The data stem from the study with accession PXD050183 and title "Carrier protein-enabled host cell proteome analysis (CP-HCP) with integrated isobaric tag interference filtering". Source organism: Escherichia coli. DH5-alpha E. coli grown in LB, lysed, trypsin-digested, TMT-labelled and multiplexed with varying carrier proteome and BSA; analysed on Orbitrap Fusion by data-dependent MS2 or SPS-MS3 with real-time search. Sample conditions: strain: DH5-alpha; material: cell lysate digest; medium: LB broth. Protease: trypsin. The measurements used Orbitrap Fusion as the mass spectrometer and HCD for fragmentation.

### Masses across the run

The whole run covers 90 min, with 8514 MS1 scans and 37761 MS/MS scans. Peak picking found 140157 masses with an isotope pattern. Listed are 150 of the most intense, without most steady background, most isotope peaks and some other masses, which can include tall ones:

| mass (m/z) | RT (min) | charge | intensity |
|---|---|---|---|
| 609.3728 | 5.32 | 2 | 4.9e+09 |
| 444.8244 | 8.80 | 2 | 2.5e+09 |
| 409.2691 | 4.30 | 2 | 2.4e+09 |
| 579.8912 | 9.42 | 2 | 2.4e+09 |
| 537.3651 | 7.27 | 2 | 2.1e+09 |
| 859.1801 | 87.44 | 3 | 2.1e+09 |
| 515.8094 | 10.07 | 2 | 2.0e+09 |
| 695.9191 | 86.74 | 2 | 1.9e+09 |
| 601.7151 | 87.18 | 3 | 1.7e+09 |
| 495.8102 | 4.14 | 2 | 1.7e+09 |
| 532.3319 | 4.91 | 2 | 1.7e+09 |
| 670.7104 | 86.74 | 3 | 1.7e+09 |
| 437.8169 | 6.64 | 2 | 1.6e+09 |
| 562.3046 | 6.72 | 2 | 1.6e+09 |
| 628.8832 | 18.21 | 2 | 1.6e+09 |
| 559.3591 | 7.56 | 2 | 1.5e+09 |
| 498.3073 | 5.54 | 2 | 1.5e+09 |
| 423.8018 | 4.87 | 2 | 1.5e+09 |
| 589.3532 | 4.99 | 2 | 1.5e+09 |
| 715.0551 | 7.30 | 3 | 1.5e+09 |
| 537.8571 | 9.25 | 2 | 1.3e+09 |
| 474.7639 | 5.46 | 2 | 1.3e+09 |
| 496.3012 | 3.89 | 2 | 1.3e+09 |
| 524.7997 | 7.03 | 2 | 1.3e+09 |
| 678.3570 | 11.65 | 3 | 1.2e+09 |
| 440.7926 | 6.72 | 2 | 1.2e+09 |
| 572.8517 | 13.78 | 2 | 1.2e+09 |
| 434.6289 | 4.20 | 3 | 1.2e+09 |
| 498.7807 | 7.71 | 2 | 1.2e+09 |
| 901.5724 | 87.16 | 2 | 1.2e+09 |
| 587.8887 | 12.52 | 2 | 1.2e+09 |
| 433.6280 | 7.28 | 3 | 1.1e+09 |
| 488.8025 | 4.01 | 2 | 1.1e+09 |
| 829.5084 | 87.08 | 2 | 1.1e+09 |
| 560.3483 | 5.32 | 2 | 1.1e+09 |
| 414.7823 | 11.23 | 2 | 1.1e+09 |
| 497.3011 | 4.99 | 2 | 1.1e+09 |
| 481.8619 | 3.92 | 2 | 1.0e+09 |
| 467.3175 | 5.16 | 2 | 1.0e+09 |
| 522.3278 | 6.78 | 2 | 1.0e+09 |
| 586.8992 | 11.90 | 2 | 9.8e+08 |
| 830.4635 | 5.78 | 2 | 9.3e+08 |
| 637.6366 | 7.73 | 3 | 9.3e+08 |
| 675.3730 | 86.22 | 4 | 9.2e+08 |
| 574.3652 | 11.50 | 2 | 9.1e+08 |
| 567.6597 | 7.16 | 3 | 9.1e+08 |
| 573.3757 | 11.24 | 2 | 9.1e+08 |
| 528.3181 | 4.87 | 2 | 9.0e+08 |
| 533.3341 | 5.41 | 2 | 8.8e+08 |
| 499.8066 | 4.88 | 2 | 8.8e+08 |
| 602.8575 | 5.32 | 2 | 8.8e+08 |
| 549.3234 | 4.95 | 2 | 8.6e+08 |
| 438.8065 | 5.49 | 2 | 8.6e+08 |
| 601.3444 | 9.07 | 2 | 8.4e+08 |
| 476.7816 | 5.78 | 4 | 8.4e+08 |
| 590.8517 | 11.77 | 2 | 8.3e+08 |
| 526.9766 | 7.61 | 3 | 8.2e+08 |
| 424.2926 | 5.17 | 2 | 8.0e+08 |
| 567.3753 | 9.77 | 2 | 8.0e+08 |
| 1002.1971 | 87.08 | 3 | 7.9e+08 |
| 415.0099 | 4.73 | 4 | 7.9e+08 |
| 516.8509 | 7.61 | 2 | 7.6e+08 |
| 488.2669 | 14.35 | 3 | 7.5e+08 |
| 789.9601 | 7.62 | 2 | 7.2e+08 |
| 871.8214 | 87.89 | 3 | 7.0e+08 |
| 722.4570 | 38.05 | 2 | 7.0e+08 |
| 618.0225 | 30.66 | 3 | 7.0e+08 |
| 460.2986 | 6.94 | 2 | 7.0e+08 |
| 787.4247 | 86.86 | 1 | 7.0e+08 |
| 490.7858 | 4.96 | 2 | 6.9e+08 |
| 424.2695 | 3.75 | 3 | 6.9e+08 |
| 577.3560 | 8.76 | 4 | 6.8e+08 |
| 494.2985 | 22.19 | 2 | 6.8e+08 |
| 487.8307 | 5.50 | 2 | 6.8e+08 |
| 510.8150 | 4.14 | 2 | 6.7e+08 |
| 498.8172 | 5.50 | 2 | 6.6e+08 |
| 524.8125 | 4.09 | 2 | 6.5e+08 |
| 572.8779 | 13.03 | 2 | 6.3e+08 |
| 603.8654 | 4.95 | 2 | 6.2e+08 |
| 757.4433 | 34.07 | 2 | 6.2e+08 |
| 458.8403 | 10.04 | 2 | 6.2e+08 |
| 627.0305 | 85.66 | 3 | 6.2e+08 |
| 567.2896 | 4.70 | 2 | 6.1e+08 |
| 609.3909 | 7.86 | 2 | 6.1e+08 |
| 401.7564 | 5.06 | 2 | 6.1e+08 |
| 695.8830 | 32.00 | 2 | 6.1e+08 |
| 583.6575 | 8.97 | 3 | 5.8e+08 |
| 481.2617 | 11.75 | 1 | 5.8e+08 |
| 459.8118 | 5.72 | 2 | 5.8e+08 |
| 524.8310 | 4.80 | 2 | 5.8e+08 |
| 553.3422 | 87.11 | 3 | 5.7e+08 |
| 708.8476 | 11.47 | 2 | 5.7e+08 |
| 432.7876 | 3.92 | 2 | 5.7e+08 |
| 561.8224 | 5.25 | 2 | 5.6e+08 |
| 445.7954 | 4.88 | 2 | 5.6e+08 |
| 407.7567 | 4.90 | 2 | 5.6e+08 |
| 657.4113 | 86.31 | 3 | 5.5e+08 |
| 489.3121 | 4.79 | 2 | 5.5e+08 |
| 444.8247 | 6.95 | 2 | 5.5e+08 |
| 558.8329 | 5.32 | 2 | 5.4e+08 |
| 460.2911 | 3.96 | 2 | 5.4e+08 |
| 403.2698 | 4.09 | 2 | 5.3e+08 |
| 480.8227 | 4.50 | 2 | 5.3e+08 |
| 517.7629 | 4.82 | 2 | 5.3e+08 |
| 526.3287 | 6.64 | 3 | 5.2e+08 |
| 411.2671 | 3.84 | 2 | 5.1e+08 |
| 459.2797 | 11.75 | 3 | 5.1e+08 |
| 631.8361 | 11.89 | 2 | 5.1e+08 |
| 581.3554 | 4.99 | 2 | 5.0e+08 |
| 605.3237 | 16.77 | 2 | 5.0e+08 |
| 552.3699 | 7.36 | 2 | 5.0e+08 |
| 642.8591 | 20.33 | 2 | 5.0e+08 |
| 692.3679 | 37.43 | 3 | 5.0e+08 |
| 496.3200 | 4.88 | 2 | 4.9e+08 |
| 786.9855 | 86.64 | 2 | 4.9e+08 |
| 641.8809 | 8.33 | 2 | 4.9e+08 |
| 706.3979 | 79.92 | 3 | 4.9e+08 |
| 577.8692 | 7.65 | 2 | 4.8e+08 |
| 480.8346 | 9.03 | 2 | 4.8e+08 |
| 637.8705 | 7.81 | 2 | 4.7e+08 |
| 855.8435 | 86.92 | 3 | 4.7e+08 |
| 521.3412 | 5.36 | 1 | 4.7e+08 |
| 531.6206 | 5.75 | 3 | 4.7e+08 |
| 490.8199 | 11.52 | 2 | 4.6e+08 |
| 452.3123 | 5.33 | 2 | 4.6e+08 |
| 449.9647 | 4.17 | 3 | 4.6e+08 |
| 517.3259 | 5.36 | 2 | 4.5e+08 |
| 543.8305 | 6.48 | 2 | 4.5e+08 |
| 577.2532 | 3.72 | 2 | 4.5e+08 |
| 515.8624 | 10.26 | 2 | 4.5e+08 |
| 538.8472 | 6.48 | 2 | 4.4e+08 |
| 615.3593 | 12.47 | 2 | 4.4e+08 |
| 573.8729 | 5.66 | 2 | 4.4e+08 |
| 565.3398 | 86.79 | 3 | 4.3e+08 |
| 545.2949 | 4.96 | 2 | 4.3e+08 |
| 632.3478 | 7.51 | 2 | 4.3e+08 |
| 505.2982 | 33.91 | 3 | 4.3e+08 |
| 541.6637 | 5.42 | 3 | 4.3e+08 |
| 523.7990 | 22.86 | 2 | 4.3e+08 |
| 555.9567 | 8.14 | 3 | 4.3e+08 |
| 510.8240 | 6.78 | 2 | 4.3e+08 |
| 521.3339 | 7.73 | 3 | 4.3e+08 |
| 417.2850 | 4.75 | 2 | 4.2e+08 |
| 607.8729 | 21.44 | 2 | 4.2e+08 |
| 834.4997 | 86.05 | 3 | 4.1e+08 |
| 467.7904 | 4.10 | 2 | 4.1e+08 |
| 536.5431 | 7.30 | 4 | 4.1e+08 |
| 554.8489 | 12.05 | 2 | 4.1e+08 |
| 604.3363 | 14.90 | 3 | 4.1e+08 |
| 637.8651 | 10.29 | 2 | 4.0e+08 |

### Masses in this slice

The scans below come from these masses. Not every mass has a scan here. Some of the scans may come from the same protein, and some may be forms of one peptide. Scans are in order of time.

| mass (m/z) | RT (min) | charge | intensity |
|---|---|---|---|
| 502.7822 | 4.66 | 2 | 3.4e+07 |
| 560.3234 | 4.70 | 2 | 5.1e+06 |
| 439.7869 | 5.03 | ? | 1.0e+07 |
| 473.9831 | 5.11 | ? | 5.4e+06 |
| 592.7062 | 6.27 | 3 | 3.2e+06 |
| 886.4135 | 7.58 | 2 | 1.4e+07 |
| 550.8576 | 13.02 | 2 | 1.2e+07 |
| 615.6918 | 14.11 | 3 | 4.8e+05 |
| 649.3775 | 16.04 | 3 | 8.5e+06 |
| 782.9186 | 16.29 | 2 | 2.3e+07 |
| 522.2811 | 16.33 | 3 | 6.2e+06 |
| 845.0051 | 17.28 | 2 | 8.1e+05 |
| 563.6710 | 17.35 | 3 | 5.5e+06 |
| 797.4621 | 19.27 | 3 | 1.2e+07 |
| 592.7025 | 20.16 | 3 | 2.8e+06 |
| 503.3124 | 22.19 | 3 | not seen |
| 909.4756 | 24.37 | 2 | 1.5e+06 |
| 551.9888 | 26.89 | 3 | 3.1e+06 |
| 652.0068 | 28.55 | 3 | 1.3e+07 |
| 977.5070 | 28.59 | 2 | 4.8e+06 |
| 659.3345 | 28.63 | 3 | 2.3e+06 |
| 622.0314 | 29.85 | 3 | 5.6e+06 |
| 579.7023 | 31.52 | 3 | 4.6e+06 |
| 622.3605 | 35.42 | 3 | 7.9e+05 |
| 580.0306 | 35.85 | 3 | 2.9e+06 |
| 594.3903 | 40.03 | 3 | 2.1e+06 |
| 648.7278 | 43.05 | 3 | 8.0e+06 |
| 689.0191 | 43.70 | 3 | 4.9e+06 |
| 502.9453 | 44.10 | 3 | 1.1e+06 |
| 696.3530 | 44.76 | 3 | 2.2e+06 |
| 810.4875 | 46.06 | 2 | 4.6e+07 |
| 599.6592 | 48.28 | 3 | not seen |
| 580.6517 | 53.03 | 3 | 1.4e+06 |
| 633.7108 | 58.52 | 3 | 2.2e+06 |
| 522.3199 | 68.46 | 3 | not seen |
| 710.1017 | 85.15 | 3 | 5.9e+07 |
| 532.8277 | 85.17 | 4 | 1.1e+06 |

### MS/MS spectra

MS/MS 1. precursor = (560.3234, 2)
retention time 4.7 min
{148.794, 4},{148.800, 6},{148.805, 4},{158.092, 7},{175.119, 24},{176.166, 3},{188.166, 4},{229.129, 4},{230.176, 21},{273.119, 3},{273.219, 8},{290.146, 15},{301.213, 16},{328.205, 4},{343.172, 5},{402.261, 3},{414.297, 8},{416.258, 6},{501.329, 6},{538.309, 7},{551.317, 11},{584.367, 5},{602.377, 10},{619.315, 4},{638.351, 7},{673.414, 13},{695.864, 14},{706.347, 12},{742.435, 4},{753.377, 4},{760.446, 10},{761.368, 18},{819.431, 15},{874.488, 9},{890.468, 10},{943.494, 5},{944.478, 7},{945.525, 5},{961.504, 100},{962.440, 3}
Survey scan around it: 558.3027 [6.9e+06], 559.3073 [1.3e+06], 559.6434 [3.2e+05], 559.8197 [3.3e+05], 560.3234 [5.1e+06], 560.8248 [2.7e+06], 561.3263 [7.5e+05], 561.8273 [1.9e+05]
Best match: [+229.1629]-ALSTASNAR
How sure: 0.99
Protein: Multidrug resistance protein MdtE (mdtE, P37636)
Marked peaks: y1 (175.119), y6 (619.315), y7 (706.347), y8 (819.431), b1 (301.213), b2 (414.297), b3 (501.329), b4 (602.377), b5 (673.414), b6 (760.446), b7 (874.488), b8 (945.525), y1-17 (158.092), y2-17 (229.129), y3-17 (343.172), b4-18 (584.367), b6-18 (742.435), a1 (273.219), precursor-18^2 (551.317), ASN internal (273.119)

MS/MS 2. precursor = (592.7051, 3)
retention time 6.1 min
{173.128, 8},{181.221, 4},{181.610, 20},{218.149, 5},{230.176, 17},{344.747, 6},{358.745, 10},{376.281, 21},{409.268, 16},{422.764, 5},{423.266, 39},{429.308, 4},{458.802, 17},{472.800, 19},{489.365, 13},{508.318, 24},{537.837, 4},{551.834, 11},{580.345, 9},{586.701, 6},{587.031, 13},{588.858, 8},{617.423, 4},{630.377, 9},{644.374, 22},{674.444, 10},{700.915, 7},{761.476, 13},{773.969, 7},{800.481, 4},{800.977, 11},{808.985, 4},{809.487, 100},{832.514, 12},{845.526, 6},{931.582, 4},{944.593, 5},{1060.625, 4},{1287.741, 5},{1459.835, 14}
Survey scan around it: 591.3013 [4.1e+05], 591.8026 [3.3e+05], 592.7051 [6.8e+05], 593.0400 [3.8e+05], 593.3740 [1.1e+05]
Best match: [+229.1629]-K[+229.1629]EEVASGQIK[+229.1629]
How sure: 0.99
Protein: Multidrug resistance protein MdtE (mdtE, P37636)
Marked peaks: y1 (376.281), y2 (489.365), y3 (617.423), y4 (674.444), y5 (761.476), y6 (832.514), y7 (931.582), y8 (1060.625), b2^2 (358.745), b3 (845.526), b3^2 (423.266), b4 (944.593), b4^2 (472.800), b5^2 (508.318), b6^2 (551.834), b7^2 (580.345), b8 (1287.741), b8^2 (644.374), b9^2 (700.915), precursor-18^3 (586.701), precursor-17^3 (587.031)

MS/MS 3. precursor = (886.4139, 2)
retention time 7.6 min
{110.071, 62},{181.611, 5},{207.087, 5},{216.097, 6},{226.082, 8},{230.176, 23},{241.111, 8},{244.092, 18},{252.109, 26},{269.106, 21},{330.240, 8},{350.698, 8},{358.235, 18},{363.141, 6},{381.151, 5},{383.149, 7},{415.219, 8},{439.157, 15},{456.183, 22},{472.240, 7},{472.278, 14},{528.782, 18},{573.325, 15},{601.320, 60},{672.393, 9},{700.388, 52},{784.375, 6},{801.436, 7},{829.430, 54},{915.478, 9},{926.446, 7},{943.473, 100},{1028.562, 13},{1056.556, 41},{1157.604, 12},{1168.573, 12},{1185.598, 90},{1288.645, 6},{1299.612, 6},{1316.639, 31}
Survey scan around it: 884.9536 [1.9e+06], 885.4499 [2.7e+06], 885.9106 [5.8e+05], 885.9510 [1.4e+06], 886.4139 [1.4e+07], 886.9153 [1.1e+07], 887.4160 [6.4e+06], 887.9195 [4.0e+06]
Best match: [+229.1629]-QNEVENLEMHNEG
How sure: 0.99
Protein: Amidophosphoribosyltransferase (purF, P0AG16)
Marked peaks: y4 (456.183), b1 (358.235), b2 (472.278), b3 (601.320), b4 (700.388), b5 (829.430), b6 (943.473), b7 (1056.556), b8 (1185.598), b9 (1316.639), b11^2 (784.375), y4-17 (439.157), b6-17 (926.446), b8-17 (1168.573), b9-17 (1299.612), a1 (330.240), a3 (573.325), a4 (672.393), a5 (801.436), a6 (915.478), a7 (1028.562), a8 (1157.604), a9 (1288.645), NE-28 internal (216.097), NE-18 internal (226.082), MH-28 internal (241.111), NE internal (244.092), HN internal (252.109), MH internal (269.106), HNE-18 internal (363.141), HNE internal (381.151), MHN internal (383.149), Imm-H (110.071)

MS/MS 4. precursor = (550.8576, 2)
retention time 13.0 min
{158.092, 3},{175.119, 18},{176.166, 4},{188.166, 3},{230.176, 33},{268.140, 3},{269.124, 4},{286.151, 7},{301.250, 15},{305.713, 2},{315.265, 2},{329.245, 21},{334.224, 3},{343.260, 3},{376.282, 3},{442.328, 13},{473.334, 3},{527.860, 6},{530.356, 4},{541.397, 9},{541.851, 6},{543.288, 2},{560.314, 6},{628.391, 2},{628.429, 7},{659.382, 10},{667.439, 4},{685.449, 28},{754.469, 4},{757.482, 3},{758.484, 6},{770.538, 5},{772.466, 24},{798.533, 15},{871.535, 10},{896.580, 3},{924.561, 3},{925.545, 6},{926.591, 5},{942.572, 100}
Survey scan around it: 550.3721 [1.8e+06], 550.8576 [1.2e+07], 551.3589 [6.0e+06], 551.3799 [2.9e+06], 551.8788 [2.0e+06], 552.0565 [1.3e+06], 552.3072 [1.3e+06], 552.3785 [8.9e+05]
Best match: [+229.1629]-VIVSGLQR
How sure: 0.99
Protein: Multidrug resistance protein MdtE (mdtE, P37636)
Marked peaks: y1 (175.119), y5 (560.314), y6 (659.382), y7 (772.466), b1 (329.245), b2 (442.328), b3 (541.397), b4 (628.429), b5 (685.449), b6 (798.533), b7 (926.591), y1-17 (158.092), y2-17 (286.151), y5-17 (543.288), y7-18 (754.469), b5-18 (667.439), a1 (301.250), a6 (770.538), precursor-18^2 (541.851)

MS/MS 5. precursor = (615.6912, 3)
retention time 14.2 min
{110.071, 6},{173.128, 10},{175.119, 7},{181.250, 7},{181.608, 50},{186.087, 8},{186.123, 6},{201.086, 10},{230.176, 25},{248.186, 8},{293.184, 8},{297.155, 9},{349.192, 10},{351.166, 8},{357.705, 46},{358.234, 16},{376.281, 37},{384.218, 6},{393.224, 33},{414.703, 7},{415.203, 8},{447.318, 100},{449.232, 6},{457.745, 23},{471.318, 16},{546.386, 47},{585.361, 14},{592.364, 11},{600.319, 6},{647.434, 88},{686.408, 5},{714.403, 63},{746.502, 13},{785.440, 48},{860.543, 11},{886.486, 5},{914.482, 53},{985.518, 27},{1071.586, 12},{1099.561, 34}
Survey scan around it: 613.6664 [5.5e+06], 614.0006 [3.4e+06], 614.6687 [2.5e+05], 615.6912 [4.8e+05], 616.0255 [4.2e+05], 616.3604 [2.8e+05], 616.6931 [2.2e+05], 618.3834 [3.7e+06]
Best match: [+229.1629]-QLNEAEANVTVAK[+229.1629]
How sure: 0.99
Protein: Multidrug resistance protein MdtE (mdtE, P37636)
Marked peaks: y1 (376.281), y2 (447.318), y3 (546.386), y4 (647.434), y5 (746.502), y6 (860.543), b1 (358.234), b2 (471.318), b3 (585.361), b4 (714.403), b5 (785.440), b6 (914.482), b7 (985.518), b8 (1099.561), a4 (686.408), a6 (886.486), AN internal (186.087), EA internal (201.086)

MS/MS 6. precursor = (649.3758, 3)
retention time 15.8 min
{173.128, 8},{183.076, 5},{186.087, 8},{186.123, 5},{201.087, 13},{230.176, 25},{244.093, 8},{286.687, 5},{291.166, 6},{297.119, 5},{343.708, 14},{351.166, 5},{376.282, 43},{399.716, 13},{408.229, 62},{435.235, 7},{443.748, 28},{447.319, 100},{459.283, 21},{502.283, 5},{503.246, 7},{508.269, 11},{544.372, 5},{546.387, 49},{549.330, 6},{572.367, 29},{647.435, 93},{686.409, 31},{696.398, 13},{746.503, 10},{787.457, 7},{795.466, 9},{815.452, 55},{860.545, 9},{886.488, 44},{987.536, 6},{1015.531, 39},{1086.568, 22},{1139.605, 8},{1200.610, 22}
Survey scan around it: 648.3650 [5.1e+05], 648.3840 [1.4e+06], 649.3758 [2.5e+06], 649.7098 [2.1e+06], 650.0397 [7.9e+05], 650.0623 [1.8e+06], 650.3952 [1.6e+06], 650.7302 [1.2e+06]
Compared with scan 5, the neutral mass is about 101.05 Da heavier. Shared peaks include scan 5's y1, y2, y3, y4, y5 and y6. Shifted by that mass: that scan's b1 to 459.283 (b2 here), b2 to 572.367 (b3 here), b3 to 686.409 (b4 here), b4 to 815.452 (b5 here), b5 to 886.488 (b6 here).
Best match: [+229.1629]-TQLNEAEANVTVAK[+229.1629]
How sure: 0.99
Protein: Multidrug resistance protein MdtE (mdtE, P37636)
Marked peaks: y1 (376.282), y2 (447.319), y3 (546.387), y4 (647.435), y5 (746.503), y6 (860.545), b2 (459.283), b3 (572.367), b4 (686.409), b5 (815.452), b6 (886.488), b7 (1015.531), b8 (1086.568), b9 (1200.610), a3 (544.372), a5 (787.457), a7 (987.536), EA-18 internal (183.076), AN internal (186.087), EA internal (201.087), NE internal (244.093)

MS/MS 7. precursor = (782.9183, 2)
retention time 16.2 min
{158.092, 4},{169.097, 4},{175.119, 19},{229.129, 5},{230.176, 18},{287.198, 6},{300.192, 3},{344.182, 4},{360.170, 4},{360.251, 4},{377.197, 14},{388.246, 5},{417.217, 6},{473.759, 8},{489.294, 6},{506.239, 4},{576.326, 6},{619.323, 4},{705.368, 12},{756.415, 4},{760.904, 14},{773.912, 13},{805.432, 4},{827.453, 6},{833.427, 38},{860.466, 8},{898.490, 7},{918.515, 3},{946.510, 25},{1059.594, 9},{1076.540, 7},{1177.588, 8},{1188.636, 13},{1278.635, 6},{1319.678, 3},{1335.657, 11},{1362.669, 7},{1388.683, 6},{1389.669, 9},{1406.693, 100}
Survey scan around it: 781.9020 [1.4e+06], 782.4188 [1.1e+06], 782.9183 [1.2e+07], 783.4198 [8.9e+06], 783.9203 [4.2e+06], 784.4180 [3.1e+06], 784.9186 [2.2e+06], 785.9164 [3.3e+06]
Best match: [+229.1629]-GTTSEQIIEMAR
How sure: 0.99
Protein: Amidophosphoribosyltransferase (purF, P0AG16)
Marked peaks: y1 (175.119), y3 (377.197), y4 (506.239), y5 (619.323), y7 (860.466), y9 (1076.540), y10 (1177.588), y11 (1278.635), b2 (388.246), b3 (489.294), b4 (576.326), b5 (705.368), b6 (833.427), b7 (946.510), b8 (1059.594), b9 (1188.636), b10 (1319.678), y1-17 (158.092), y2-17 (229.129), y3-17 (360.170), a2 (360.251), a6 (805.432), a7 (918.515), precursor-18^2 (773.912)

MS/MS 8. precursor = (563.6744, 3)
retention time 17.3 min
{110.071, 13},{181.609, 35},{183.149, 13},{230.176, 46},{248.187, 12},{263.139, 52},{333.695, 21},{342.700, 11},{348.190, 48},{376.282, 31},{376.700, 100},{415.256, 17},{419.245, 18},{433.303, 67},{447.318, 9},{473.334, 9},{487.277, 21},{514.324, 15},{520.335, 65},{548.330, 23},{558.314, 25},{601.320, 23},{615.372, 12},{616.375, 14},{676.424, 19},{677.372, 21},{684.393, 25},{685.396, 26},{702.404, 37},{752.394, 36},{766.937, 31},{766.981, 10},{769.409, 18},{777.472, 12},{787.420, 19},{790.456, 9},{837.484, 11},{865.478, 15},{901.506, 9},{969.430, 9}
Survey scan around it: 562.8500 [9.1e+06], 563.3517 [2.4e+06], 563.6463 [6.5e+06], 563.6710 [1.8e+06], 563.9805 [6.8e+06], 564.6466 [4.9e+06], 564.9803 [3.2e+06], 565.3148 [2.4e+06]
Best match: [+229.1629]-ANVTSPITGVSGK[+229.1629]
How sure: 0.99
Protein: Multidrug resistance protein MdtE (mdtE, P37636)
Marked peaks: y1 (376.282), y2 (433.303), y3 (520.335), y5 (676.424), y6 (777.472), b2 (415.256), b3 (514.324), b4 (615.372), b5 (702.404), b5-18 (684.393)

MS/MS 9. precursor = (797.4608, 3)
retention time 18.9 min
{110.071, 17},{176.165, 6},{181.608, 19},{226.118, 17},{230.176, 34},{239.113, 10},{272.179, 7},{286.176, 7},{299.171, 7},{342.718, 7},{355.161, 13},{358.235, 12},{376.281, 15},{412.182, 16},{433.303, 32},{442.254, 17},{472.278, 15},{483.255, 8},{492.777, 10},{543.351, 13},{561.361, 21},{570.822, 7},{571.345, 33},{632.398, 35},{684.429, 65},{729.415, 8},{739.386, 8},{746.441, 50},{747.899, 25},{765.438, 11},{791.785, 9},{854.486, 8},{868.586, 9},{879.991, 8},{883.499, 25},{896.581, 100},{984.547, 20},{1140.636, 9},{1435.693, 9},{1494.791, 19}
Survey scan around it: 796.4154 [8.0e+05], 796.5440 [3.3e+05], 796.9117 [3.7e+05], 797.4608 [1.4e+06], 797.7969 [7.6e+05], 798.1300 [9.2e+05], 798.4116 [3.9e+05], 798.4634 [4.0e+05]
Best match: [+229.1629]-QNVLLVPQEGVTHNAQGK[+229.1629]
How sure: 0.99
Protein: Multidrug resistance protein MdtE (mdtE, P37636)
Marked peaks: y1 (376.281), y2 (433.303), y3 (561.361), y4 (632.398), y5 (746.441), y6 (883.499), y6^2 (442.254), y7 (984.547), y7^2 (492.777), y9 (1140.636), y9^2 (570.822), y12 (1494.791), y12^2 (747.899), b1 (358.235), b2 (472.278), b3 (571.345), b4 (684.429), b6 (896.581), b14^2 (879.991), y5-17 (729.415), y12-17^2 (739.386), a3 (543.351), a6 (868.586), precursor-17^3 (791.785), PQ internal (226.118), TH internal (239.113), PQE internal (355.161), PQEG internal (412.182), Imm-H (110.071)

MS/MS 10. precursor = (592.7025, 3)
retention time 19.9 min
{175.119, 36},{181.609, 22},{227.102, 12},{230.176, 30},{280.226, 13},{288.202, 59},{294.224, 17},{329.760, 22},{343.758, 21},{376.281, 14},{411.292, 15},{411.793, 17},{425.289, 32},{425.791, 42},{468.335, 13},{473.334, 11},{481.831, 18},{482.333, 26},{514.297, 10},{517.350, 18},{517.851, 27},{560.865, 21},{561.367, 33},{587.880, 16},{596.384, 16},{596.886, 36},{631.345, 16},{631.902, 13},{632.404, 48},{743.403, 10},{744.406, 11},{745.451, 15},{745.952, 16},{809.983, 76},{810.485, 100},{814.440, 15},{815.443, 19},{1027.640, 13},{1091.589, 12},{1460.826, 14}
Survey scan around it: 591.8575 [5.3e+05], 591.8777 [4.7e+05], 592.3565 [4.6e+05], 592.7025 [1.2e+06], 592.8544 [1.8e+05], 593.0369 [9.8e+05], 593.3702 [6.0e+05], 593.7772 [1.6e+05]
Best match: [+229.1629]-K[+229.1629]VYLASAAPEIR
How sure: 0.99
Protein: Amidophosphoribosyltransferase (purF, P0AG16)
Marked peaks: y1 (175.119), y2 (288.202), y4 (514.297), y7 (743.403), y8 (814.440), b1^2 (294.224), b2^2 (343.758), b3^2 (425.289), b4^2 (481.831), b5^2 (517.350), b6^2 (560.865), b7^2 (596.384), b8^2 (631.902), b7-17^2 (587.880)

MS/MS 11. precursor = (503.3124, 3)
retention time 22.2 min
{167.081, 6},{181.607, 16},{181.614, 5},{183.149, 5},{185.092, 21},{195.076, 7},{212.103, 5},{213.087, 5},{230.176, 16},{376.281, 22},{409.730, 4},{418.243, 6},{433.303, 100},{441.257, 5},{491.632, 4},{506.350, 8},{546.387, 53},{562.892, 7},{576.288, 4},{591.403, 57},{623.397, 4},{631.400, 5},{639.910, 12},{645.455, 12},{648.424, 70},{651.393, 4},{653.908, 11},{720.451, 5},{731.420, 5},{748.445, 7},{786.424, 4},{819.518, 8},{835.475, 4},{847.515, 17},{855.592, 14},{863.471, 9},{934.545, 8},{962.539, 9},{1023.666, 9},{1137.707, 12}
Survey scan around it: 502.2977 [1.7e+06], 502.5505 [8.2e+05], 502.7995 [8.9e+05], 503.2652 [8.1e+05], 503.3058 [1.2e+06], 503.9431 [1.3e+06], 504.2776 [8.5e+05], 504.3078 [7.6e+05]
Best match: DPNGIRPLVLGK[+229.1629]
How sure: 0.99
Protein: Amidophosphoribosyltransferase (purF, P0AG16)
Marked peaks: y1 (376.281), y2 (433.303), y3 (546.387), y4 (645.455), y6 (855.592), y7^2 (506.350), y8^2 (562.892), y9^2 (591.403), y10^2 (648.424), b2 (213.087), b8 (863.471), b9 (962.539), y10-17^2 (639.910), b2-18 (195.076), a2 (185.092), a9 (934.545), PN internal (212.103), NGIR internal (441.257)

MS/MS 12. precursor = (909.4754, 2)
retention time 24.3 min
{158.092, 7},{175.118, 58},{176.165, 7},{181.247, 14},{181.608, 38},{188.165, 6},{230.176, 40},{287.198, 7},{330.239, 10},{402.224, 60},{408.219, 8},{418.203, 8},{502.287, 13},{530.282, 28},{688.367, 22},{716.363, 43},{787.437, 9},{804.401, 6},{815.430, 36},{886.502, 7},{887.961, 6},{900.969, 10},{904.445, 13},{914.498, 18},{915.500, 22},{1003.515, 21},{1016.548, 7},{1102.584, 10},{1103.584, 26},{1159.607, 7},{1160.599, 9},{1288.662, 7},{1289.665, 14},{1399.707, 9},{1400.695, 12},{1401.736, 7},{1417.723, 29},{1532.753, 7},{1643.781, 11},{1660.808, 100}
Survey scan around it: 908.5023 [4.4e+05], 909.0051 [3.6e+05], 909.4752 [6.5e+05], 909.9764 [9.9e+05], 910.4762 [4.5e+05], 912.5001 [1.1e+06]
Best match: [+229.1629]-GDQWVVTSGLQAGDR
How sure: 0.99
Protein: Multidrug resistance protein MdtE (mdtE, P37636)
Marked peaks: y1 (175.118), y4 (418.203), y9 (904.445), y10 (1003.515), y12 (1288.662), b1 (287.198), b2 (402.224), b3 (530.282), b4 (716.363), b5 (815.430), b6 (914.498), b8 (1102.584), b9 (1159.607), y1-17 (158.092), y13-17 (1399.707), a3 (502.287), a4 (688.367), a5 (787.437), a6 (886.502), precursor-17^2 (900.969)

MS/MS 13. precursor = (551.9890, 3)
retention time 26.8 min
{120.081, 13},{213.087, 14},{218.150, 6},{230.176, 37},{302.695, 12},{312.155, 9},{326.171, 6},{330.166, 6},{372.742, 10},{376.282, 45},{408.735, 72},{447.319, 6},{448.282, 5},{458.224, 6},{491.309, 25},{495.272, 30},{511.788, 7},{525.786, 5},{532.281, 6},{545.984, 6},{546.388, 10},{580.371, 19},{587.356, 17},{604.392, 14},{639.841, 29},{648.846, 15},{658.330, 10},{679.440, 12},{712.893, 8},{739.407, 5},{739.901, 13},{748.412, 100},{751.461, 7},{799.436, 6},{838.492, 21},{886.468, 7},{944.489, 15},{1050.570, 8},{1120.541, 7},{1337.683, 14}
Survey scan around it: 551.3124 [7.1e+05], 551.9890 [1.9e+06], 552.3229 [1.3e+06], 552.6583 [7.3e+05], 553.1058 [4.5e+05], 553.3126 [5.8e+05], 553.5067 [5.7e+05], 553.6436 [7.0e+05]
Best match: [+229.1629]-FARPDSFIDK[+229.1629]
How sure: 0.99
Protein: Amidophosphoribosyltransferase (purF, P0AG16)
Marked peaks: y1 (376.282), y2 (491.309), y3 (604.392), y4 (751.461), y5 (838.492), b2 (448.282), b3^2 (302.695), b5^2 (408.735), b7 (1050.570), b7^2 (525.786), b9^2 (639.841), b3-17 (587.356), b5-17 (799.436), b6-17 (886.468), precursor-18^3 (545.984), PD internal (213.087), Imm-F (120.081)

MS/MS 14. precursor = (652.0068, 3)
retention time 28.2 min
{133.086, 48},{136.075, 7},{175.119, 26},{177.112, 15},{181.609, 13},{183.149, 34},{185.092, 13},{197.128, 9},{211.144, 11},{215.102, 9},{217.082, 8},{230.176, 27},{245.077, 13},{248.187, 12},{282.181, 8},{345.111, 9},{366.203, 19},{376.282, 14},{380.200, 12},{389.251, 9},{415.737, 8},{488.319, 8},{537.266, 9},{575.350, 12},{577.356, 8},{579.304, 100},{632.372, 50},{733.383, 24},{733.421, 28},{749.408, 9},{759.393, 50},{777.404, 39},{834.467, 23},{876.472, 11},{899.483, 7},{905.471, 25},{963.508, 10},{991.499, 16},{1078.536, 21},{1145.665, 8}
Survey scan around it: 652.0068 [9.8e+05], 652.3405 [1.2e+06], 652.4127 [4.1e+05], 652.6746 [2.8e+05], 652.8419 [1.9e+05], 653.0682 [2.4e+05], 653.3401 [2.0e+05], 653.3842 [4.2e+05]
Best match: [+229.1629]-FSDPTVDETTGSVTLR
How sure: 0.99
Protein: Multidrug resistance protein MdtE (mdtE, P37636)
Marked peaks: y1 (175.119), y3 (389.251), y4 (488.319), y5 (575.350), y6 (632.372), y7 (733.421), y8 (834.467), y9 (963.508), y10 (1078.536), b3 (579.304), b5 (777.404), b6 (876.472), b7 (991.499), b5-18 (759.393), a5 (749.408), VD internal (215.102), DE-28 internal (217.082), DE internal (245.077)

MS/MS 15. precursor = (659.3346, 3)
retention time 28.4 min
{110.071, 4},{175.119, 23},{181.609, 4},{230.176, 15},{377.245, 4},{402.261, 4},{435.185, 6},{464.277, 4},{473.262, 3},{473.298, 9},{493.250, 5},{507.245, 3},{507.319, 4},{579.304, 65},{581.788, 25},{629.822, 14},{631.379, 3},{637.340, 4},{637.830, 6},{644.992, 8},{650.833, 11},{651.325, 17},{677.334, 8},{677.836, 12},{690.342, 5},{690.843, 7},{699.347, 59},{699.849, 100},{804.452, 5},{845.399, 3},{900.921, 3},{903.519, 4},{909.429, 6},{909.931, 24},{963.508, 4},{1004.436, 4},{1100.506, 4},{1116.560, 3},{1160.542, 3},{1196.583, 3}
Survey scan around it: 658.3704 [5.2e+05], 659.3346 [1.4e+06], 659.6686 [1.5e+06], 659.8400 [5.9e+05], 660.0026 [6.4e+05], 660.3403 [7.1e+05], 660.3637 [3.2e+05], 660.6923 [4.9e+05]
Best match: [+229.1629]-FSDPTVDETTGSVTLR plus a sodium ion in place of a proton (+21.982 Da), site not determined
How sure: 0.40
Protein: Multidrug resistance protein MdtE (mdtE, P37636), if the peptide is right
Marked peaks: y1 (175.119), y9 (963.508), y10 (1100.506), y12^2 (650.833), y13^2 (699.347), b1 (377.245), b2 (464.277), b3 (579.304), y9-18^2 (473.262), y13-18^2 (690.342), y13-17^2 (690.843), PTVD[+21.9819] internal (435.185), y13^2 M+1 (699.849)

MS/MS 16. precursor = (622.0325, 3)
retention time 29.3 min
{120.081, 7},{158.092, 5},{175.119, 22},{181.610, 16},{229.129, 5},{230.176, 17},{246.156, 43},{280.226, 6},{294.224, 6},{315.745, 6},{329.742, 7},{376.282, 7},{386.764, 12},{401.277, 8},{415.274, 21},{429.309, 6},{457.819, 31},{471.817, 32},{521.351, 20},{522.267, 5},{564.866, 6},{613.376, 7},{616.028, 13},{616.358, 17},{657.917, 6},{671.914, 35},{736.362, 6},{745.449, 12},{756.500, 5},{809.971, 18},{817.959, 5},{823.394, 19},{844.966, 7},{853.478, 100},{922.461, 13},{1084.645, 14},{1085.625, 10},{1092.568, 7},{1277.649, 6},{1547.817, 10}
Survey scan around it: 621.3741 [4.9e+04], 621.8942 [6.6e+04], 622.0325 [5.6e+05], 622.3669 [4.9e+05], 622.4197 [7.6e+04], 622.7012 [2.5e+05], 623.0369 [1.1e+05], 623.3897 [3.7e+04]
Best match: [+229.1629]-K[+229.1629]ANGLVSDVFEAR
How sure: 0.99
Protein: Amidophosphoribosyltransferase (purF, P0AG16)
Marked peaks: y1 (175.119), y2 (246.156), y4 (522.267), y6 (736.362), y7 (823.394), y8 (922.461), y10 (1092.568), y12 (1277.649), b1^2 (294.224), b2^2 (329.742), b3^2 (386.764), b4^2 (415.274), b5^2 (471.817), b6^2 (521.351), b7^2 (564.866), b9^2 (671.914), b10^2 (745.449), b11^2 (809.971), y1-17 (158.092), y2-17 (229.129), b8-18^2 (613.376), precursor-18^3 (616.028), precursor-17^3 (616.358), Imm-F (120.081)

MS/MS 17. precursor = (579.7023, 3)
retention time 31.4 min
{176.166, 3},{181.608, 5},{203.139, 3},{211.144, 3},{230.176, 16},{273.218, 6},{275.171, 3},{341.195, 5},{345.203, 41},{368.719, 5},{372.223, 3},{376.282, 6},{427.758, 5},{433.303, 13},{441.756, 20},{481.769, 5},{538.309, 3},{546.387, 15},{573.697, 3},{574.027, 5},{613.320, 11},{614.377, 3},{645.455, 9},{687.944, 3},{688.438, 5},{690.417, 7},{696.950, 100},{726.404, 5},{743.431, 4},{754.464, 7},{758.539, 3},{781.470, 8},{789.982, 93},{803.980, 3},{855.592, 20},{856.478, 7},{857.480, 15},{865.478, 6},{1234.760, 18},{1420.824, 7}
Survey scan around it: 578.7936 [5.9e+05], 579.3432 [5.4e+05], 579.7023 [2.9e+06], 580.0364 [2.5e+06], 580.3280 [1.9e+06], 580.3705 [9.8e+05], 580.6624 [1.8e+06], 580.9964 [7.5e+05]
Against scan 11, the neutral mass is about 229.17 Da heavier. The peaks in common include scan 11's y1, y2, y3, y4 and y6.
Best match: [+229.1629]-DPNGIRPLVLGK[+229.1629]
How sure: 0.99
Protein: Amidophosphoribosyltransferase (purF, P0AG16)
Marked peaks: y1 (376.282), y2 (433.303), y3 (546.387), y4 (645.455), y5 (758.539), y6 (855.592), y11^2 (696.950), b1 (345.203), b4 (613.320), b5 (726.404), b6^2 (441.756), y11-17^2 (688.438), b6-17 (865.478), b7-17^2 (481.769), b8-17^2 (538.309), precursor-18^3 (573.697), precursor-17^3 (574.027), PL internal (211.144)

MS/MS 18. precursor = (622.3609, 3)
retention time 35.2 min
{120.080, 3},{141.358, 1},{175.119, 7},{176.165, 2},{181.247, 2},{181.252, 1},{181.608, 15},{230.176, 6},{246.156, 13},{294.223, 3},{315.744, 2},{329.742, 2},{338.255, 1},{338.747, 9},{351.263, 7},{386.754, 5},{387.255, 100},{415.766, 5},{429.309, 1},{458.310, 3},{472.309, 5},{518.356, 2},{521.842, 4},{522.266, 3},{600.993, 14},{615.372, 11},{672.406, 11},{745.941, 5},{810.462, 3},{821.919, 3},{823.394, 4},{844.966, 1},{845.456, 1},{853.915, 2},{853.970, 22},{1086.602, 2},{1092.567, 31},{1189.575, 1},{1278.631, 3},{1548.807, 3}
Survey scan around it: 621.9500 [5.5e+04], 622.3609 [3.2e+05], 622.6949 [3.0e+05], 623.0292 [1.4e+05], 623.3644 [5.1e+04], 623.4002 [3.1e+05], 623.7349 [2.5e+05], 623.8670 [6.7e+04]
Compared with scan 16, the neutral mass is about 0.99 Da heavier. Shared peaks include scan 16's b1^2, b2^2, y1, y2, y4, y7 and y10. Moved by the same mass, divided by the ion's charge: scan 16's b3^2 to 387.255, b4^2 to 415.766, b5^2 to 472.309, b6^2 to 521.842, b9^2 to 672.406.
Best match: [+229.1629]-K[+229.1629]AN[+0.9840]GLVSDVFEAR
How sure: 0.99
Protein: Amidophosphoribosyltransferase (purF, P0AG16)
Marked peaks: y1 (175.119), y2 (246.156), y4 (522.266), y7 (823.394), y10 (1092.567), y12 (1278.631), b1^2 (294.223), b2^2 (329.742), b3^2 (387.255), b4^2 (415.766), b5^2 (472.309), b6^2 (521.842), b9^2 (672.406), b10^2 (745.941), b11^2 (810.462), y11-18 (1189.575), Imm-F (120.080)

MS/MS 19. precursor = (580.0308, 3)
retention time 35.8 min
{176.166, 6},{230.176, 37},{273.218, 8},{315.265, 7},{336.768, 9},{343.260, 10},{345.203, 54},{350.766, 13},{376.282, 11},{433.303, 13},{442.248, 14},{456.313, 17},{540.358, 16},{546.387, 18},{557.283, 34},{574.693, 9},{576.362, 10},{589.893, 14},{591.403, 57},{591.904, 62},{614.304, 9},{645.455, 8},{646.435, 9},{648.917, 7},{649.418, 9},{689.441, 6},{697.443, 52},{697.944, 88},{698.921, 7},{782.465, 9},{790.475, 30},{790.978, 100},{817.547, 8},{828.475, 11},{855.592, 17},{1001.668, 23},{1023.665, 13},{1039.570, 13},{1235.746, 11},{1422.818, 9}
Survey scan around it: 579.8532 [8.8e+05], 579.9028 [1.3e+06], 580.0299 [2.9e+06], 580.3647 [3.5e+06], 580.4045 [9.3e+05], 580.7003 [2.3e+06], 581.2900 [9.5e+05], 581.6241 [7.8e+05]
Compared with scan 17, this peptide measures about 0.99 Da heavier. Recurring here: that scan's b1, y1, y2, y3, y4 and y6. Shifted by that mass, divided by the ion's charge: that scan's b4 to 614.304, y11^2 to 697.443.
Best match: [+229.1629]-DPN[+0.9840]GIRPLVLGK[+229.1629]
How sure: 0.98
Protein: Amidophosphoribosyltransferase (purF, P0AG16)
Marked peaks: y1 (376.282), y2 (433.303), y3 (546.387), y4 (645.455), y6 (855.592), y9^2 (591.403), y10^2 (648.917), y11^2 (697.443), b1 (345.203), b2 (442.248), b3 (557.283), b4 (614.304), y9^2 M+1 (591.904), y10^2 M+1 (649.418), y11^2 M+1 (697.944)

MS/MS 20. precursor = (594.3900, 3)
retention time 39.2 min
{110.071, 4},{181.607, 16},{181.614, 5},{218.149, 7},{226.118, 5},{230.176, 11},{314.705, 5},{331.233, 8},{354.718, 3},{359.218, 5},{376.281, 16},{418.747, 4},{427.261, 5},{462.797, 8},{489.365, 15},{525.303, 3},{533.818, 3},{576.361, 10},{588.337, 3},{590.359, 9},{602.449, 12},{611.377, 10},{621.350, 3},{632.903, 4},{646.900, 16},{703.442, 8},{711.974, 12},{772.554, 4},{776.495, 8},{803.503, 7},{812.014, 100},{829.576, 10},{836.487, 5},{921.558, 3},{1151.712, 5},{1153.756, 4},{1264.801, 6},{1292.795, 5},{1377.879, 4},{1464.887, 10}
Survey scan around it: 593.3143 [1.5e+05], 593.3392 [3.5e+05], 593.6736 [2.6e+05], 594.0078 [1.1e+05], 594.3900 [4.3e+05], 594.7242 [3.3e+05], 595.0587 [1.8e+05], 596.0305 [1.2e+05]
Best match: [+229.1629]-EIRPQVGGIIIK[+229.1629]
How sure: 0.99
Protein: Multidrug resistance protein MdtE (mdtE, P37636)
Marked peaks: y1 (376.281), y2 (489.365), y3 (602.449), y5 (772.554), y6 (829.576), y9 (1153.756), y11^2 (711.974), b1 (359.218), b3^2 (314.705), b5^2 (427.261), b8^2 (533.818), b9^2 (590.359), b10 (1292.795), b10^2 (646.900), b11^2 (703.442), b3-17 (611.377), b4-17^2 (354.718), b5-17 (836.487), b5-17^2 (418.747), b8-17^2 (525.303), a10 (1264.801), PQ internal (226.118)

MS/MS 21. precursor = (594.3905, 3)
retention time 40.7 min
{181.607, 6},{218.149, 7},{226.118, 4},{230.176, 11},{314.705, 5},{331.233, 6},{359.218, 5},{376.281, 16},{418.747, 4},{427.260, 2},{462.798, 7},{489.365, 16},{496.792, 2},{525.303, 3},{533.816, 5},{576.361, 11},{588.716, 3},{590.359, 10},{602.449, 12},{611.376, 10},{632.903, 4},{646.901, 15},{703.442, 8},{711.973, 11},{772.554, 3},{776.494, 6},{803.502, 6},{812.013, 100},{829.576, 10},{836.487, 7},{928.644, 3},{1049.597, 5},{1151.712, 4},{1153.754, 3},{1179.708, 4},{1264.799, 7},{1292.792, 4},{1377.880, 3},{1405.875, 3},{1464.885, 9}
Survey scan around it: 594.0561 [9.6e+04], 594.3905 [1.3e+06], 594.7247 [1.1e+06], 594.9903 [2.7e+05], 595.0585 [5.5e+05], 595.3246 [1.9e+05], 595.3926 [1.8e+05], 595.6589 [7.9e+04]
The same precursor as scan 20, but 2 min later. Recurring here: that scan's b11^2, y1, y2, y3, y5, y6, y9 and y11^2.
Best match: [+229.1629]-EIRPQVGGIIIK[+229.1629]
How sure: 0.99
Protein: Multidrug resistance protein MdtE (mdtE, P37636)
Marked peaks: y1 (376.281), y2 (489.365), y3 (602.449), y5 (772.554), y6 (829.576), y7 (928.644), y9 (1153.754), y11^2 (711.973), b1 (359.218), b3^2 (314.705), b5^2 (427.260), b8^2 (533.816), b9 (1179.708), b9^2 (590.359), b10 (1292.792), b10^2 (646.901), b11 (1405.875), b11^2 (703.442), b3-17 (611.376), b5-17 (836.487), b5-17^2 (418.747), b7-17^2 (496.792), b8-17 (1049.597), b8-17^2 (525.303), a9 (1151.712), a10 (1264.799), a11 (1377.880), precursor-17^3 (588.716), PQ internal (226.118)

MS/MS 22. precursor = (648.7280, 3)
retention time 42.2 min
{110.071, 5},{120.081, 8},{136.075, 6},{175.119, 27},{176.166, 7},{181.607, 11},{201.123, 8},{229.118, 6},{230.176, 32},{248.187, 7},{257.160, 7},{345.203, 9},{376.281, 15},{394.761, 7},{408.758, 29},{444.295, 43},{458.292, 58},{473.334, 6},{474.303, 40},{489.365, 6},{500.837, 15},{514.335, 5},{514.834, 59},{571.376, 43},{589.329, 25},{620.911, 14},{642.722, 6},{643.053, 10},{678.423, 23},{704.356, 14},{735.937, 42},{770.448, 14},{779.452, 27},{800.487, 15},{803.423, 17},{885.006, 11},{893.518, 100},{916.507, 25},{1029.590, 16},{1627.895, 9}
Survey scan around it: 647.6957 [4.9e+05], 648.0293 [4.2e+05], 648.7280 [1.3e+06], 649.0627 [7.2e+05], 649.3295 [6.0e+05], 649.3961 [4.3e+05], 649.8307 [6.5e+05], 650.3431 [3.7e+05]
Best match: [+229.1629]-DK[+229.1629]NVLLVDDSIVR
How sure: 0.99
Protein: Amidophosphoribosyltransferase (purF, P0AG16)
Marked peaks: y1 (175.119), y4 (474.303), y5 (589.329), y6 (704.356), y7 (803.423), y8 (916.507), y9 (1029.590), y12^2 (800.487), b1 (345.203), b3^2 (408.758), b4^2 (458.292), b5^2 (514.834), b6^2 (571.376), b7^2 (620.911), b8^2 (678.423), b9^2 (735.937), b10^2 (779.452), y2-17 (257.160), b10-18^2 (770.448), precursor-18^3 (642.722), precursor-17^3 (643.053), SI internal (201.123)

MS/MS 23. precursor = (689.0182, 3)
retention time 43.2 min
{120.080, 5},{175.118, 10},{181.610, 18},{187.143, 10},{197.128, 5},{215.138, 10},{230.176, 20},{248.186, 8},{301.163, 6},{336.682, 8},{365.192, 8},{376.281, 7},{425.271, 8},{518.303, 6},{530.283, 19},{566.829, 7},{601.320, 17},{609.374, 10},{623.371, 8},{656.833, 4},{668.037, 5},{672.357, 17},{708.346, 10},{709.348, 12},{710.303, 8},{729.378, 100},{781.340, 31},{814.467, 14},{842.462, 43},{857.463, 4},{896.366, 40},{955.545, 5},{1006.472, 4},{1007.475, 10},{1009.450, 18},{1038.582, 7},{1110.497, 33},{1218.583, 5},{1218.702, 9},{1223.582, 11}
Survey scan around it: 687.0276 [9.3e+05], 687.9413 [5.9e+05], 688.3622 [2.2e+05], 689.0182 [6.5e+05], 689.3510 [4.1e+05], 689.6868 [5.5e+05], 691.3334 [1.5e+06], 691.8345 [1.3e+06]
Best match: [+229.1629]-GQDAAGIITIDANNC[+57.0215]FR
How sure: 0.99
Protein: Amidophosphoribosyltransferase (purF, P0AG16)
Marked peaks: y1 (175.118), y5 (710.303), y6 (781.340), y7 (896.366), y8 (1009.450), y9 (1110.497), y10 (1223.582), b3 (530.283), b4 (601.320), b5 (672.357), b6 (729.378), b7 (842.462), b8 (955.545), b9-18 (1038.582), a7 (814.467), IT-28 internal (187.143), IT-18 internal (197.128), IT internal (215.138), Imm-F (120.080)

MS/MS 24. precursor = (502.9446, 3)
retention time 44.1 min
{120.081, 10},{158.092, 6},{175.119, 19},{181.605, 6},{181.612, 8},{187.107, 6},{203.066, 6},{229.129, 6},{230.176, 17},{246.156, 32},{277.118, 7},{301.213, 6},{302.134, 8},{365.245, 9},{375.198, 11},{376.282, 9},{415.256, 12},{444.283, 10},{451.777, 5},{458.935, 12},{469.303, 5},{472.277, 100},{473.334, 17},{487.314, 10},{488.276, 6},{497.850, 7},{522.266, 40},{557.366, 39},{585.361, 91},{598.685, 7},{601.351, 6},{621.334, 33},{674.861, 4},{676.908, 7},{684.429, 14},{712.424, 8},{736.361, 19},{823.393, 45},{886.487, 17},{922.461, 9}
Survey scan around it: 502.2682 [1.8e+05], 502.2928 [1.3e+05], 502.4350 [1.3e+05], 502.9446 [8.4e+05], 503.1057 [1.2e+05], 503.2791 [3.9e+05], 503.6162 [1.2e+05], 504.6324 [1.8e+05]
Against scan 16, the neutral mass is about 357.26 Da lighter. The peaks in common include that scan's y1, y2, y4, y6, y7 and y8.
Best match: [+229.1629]-ANGLVSDVFEAR
How sure: 0.99
Protein: Amidophosphoribosyltransferase (purF, P0AG16)
Marked peaks: y1 (175.119), y2 (246.156), y3 (375.198), y4 (522.266), y5 (621.334), y6 (736.361), y7 (823.393), y8 (922.461), b4 (585.361), b5 (684.429), b7 (886.487), y1-17 (158.092), y2-17 (229.129), VS internal (187.107), SD internal (203.066), FE internal (277.118), VSD internal (302.134), Imm-F (120.081)

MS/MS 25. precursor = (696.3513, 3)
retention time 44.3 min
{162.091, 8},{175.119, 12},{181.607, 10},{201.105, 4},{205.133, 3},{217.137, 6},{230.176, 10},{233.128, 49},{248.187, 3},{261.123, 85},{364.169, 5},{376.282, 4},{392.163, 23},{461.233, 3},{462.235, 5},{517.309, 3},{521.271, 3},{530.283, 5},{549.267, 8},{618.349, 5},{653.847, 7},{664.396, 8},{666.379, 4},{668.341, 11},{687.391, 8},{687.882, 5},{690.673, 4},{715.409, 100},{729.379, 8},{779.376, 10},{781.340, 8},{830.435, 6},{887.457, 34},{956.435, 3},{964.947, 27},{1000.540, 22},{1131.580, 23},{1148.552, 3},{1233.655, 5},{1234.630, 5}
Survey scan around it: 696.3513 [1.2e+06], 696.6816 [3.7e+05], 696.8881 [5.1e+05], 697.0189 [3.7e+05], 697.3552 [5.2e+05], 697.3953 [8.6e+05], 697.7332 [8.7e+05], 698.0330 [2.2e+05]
Best match: [+229.1629]-GQDAAGIITIDANNC[+57.0215]FR with a sodium ion in place of a proton (+21.982 Da); the site is not settled
How sure: 0.40
Protein: Amidophosphoribosyltransferase (purF, P0AG16), if the peptide is right
Marked peaks: y1 (175.119), y6 (781.340), y14^2 (779.376), b6 (729.379), precursor-17^3 (690.673)

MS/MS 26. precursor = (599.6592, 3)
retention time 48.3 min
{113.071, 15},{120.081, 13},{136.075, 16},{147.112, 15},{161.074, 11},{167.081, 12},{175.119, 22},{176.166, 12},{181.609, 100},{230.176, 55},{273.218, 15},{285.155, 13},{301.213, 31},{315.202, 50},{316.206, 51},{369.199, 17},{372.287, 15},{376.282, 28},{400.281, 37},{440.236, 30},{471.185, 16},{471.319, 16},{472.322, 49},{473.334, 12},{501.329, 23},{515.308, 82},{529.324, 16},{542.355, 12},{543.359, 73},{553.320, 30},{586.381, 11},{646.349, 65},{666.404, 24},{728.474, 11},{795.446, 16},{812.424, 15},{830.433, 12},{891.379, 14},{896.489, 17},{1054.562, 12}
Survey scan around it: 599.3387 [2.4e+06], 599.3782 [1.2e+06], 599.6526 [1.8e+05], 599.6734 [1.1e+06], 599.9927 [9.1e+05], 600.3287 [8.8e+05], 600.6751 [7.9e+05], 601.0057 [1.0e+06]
Best match: [+229.1629]-GIDMPSATELIAHGR
How sure: 0.99
Protein: Amidophosphoribosyltransferase (purF, P0AG16)
Marked peaks: y1 (175.119), y3 (369.199), y4 (440.236), y5 (553.320), y6 (666.404), y7 (795.446), y8 (896.489), y10 (1054.562), b4 (646.349), b6 (830.433), b6-18 (812.424)

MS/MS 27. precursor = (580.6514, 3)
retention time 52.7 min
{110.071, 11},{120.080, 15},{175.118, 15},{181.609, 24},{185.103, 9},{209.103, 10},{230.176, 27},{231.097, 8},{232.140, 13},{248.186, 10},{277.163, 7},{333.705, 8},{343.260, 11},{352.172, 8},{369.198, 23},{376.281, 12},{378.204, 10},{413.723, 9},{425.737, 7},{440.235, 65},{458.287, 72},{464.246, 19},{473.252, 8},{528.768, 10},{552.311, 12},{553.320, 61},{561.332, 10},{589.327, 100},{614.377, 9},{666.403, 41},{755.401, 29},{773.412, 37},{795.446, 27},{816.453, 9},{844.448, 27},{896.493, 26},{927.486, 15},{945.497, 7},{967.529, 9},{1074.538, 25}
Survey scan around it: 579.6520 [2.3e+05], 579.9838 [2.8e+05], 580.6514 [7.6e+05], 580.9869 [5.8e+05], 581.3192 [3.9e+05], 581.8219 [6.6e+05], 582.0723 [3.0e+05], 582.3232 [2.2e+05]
Relative to scan 26, the neutral mass is about 57.02 Da lighter. Recurring here: scan 26's y1, y3, y4, y5, y6, y7 and y8. Shifted by that mass: scan 26's b4 to 589.327 (b3 here), b6 to 773.412 (b5 here).
Best match: [+229.1629]-IDMPSATELIAHGR
How sure: 0.99
Protein: Amidophosphoribosyltransferase (purF, P0AG16)
Marked peaks: y1 (175.118), y2 (232.140), y3 (369.198), y3^2 (185.103), y4 (440.235), y5 (553.320), y5^2 (277.163), y6 (666.403), y6^2 (333.705), y7 (795.446), y8 (896.493), y9 (967.529), b3 (589.327), b5 (773.412), b6 (844.448), b7 (945.497), b8 (1074.538), y3-17 (352.172), b5-18 (755.401), b7-18 (927.486), a6 (816.453), AH internal (209.103), TE internal (231.097), Imm-H (110.071)

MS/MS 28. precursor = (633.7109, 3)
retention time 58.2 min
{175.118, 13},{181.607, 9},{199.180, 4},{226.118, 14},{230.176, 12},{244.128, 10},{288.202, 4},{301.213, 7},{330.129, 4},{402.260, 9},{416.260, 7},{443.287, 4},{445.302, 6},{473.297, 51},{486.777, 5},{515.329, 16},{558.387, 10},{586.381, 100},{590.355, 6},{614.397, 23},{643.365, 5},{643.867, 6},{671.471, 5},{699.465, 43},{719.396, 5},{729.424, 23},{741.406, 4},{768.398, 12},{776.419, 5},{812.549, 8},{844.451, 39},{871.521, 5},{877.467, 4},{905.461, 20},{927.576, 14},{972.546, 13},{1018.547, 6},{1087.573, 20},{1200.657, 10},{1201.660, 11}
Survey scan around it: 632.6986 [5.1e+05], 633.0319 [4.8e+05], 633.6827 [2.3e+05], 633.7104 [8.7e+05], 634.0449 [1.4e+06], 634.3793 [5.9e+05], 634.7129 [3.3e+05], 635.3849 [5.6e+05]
Best match: ATALILDK[+229.1629]DDVVQLR
How sure: 0.99
Protein: Multidrug resistance protein MdtE (mdtE, P37636)
Marked peaks: y1 (175.118), y2 (288.202), y3 (416.260), y4 (515.329), y5 (614.397), y6 (729.424), y7 (844.451), b3 (244.128), b10^2 (643.365), b3-18 (226.118), DDV internal (330.129), b10^2 M+1 (643.867)

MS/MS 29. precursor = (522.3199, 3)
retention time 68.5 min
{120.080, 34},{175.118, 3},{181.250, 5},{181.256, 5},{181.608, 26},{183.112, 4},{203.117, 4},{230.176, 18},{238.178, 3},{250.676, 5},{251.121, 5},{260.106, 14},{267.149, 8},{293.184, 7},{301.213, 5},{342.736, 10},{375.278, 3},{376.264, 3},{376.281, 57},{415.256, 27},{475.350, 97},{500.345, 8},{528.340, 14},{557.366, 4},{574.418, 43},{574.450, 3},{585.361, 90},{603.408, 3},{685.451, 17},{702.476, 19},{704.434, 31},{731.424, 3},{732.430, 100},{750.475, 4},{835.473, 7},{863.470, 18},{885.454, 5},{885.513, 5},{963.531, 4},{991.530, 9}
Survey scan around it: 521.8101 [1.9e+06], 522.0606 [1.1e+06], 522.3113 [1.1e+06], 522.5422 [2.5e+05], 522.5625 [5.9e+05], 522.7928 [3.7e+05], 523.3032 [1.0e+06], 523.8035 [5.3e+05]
Best match: [+229.1629]-ANIGFMQVVK[+229.1629]
How sure: 0.99
Protein: Diaminopimelate epimerase (dapF, P0A6K2)
Marked peaks: y1 (376.281), y2 (475.350), y2^2 (238.178), y3 (574.418), y4 (702.476), b1 (301.213), b2 (415.256), b3 (528.340), b4 (585.361), b5 (732.430), b6 (863.470), b7 (991.530), y4-17 (685.451), a3 (500.345), a4 (557.366), a5 (704.434), a6 (835.473), a7 (963.531), Imm-F (120.080)

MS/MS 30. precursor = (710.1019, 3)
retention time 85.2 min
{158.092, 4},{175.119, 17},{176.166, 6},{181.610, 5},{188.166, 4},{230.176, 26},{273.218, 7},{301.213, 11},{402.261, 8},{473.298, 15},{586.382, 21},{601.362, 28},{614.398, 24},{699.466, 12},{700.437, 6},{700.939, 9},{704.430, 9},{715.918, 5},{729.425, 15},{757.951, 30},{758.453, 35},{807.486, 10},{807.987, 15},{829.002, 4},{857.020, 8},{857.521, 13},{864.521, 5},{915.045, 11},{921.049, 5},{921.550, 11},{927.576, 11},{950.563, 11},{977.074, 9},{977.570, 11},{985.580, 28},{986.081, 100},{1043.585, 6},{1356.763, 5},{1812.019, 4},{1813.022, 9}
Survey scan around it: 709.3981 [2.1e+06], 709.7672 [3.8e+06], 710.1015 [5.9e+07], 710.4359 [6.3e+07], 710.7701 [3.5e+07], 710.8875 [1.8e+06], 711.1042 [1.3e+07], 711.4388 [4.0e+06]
Relative to scan 28, the neutral mass is about 229.17 Da heavier. Shared peaks include scan 28's y1, y5 and y6. Moved by the same mass, divided by the ion's charge: that scan's b3 to 473.298, b10^2 to 757.951.
Best match: [+229.1629]-ATALILDK[+229.1629]DDVVQLR
How sure: 0.99
Protein: Multidrug resistance protein MdtE (mdtE, P37636)
Marked peaks: y1 (175.119), y5 (614.398), y6 (729.425), y8^2 (601.362), b1 (301.213), b2 (402.261), b3 (473.298), b4 (586.382), b5 (699.466), b7 (927.576), b9^2 (700.437), b10^2 (757.951), b11^2 (807.486), b12^2 (857.020), b13^2 (921.049), y1-17 (158.092), a1 (273.218), precursor-17^3 (704.430), b9^2 M+1 (700.939), b10^2 M+1 (758.453), b11^2 M+1 (807.987), b12^2 M+1 (857.521), b13^2 M+1 (921.550)

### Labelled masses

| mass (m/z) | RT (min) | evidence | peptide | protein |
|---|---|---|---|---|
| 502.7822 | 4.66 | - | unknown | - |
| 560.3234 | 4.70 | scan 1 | [+229.1629]-ALSTASNAR | mdtE |
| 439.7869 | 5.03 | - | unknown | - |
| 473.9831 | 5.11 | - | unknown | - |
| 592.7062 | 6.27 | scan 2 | [+229.1629]-K[+229.1629]EEVASGQIK[+229.1629] | mdtE |
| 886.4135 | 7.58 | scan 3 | [+229.1629]-QNEVENLEMHNEG | purF |
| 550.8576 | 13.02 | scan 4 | [+229.1629]-VIVSGLQR | mdtE |
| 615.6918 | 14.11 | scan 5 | [+229.1629]-QLNEAEANVTVAK[+229.1629] | mdtE |
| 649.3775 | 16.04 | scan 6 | [+229.1629]-TQLNEAEANVTVAK[+229.1629] | mdtE |
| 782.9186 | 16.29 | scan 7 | [+229.1629]-GTTSEQIIEMAR | purF |
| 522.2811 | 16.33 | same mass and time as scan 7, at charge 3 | [+229.1629]-GTTSEQIIEMAR | purF |
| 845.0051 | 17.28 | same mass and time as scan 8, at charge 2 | [+229.1629]-ANVTSPITGVSGK[+229.1629] | mdtE |
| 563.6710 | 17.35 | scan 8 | [+229.1629]-ANVTSPITGVSGK[+229.1629] | mdtE |
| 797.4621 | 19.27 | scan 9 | [+229.1629]-QNVLLVPQEGVTHNAQGK[+229.1629] | mdtE |
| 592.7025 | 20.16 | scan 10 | [+229.1629]-K[+229.1629]VYLASAAPEIR | purF |
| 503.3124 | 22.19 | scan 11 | DPNGIRPLVLGK[+229.1629] | purF |
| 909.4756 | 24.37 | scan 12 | [+229.1629]-GDQWVVTSGLQAGDR | mdtE |
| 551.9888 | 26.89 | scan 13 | [+229.1629]-FARPDSFIDK[+229.1629] | purF |
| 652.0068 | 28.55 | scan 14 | [+229.1629]-FSDPTVDETTGSVTLR | mdtE |
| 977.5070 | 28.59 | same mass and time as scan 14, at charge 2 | [+229.1629]-FSDPTVDETTGSVTLR | mdtE |
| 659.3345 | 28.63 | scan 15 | [+229.1629]-FSDPTVDETTGSVTLR and a sodium ion in place of a proton (+21.982 Da), position not fixed by the fragments (only a guess) | mdtE, if the peptide is right |
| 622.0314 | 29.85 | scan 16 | [+229.1629]-K[+229.1629]ANGLVSDVFEAR | purF |
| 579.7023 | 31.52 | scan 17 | [+229.1629]-DPNGIRPLVLGK[+229.1629] | purF |
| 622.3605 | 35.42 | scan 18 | [+229.1629]-K[+229.1629]AN[+0.9840]GLVSDVFEAR | purF |
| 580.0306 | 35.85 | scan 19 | [+229.1629]-DPN[+0.9840]GIRPLVLGK[+229.1629] | purF |
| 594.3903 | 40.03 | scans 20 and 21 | [+229.1629]-EIRPQVGGIIIK[+229.1629] | mdtE |
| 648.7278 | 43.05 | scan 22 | [+229.1629]-DK[+229.1629]NVLLVDDSIVR | purF |
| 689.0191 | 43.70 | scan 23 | [+229.1629]-GQDAAGIITIDANNC[+57.0215]FR | purF |
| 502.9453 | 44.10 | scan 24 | [+229.1629]-ANGLVSDVFEAR | purF |
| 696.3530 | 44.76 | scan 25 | [+229.1629]-GQDAAGIITIDANNC[+57.0215]FR and a sodium ion in place of a proton (+21.982 Da), position not fixed by the fragments (only a guess) | purF, if the peptide is right |
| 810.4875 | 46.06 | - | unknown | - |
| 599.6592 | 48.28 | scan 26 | [+229.1629]-GIDMPSATELIAHGR | purF |
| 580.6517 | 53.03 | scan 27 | [+229.1629]-IDMPSATELIAHGR | purF |
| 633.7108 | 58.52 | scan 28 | ATALILDK[+229.1629]DDVVQLR | mdtE |
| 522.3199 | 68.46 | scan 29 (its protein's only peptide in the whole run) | [+229.1629]-ANIGFMQVVK[+229.1629] | dapF (rests on one peptide) |
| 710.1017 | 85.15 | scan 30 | [+229.1629]-ATALILDK[+229.1629]DDVVQLR | mdtE |
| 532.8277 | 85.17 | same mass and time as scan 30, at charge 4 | [+229.1629]-ATALILDK[+229.1629]DDVVQLR | mdtE |

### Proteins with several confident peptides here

- Scans 1, 2, 4, 5, 6, 8, 9, 12, 14, 20, 21, 28 and 30: 11 peptides of Multidrug resistance protein MdtE (mdtE, P37636). These scans cover residues 63-74, 111-119, 144-157, 170-182, 223-232, 258-273, 299-331 and 340-362 of its 385 residues. Scan 15 may belong here too.
- Scans 3, 7, 10, 11, 13, 16, 17, 18, 19, 22, 23, 24, 26 and 27: 11 peptides of Amidophosphoribosyltransferase (purF, P0AG16). These scans cover residues 28-44, 47-59, 184-195, 260-269, 360-384, 390-401, 407-421 and 493-505 of its 505 residues. Scan 25 may belong here too.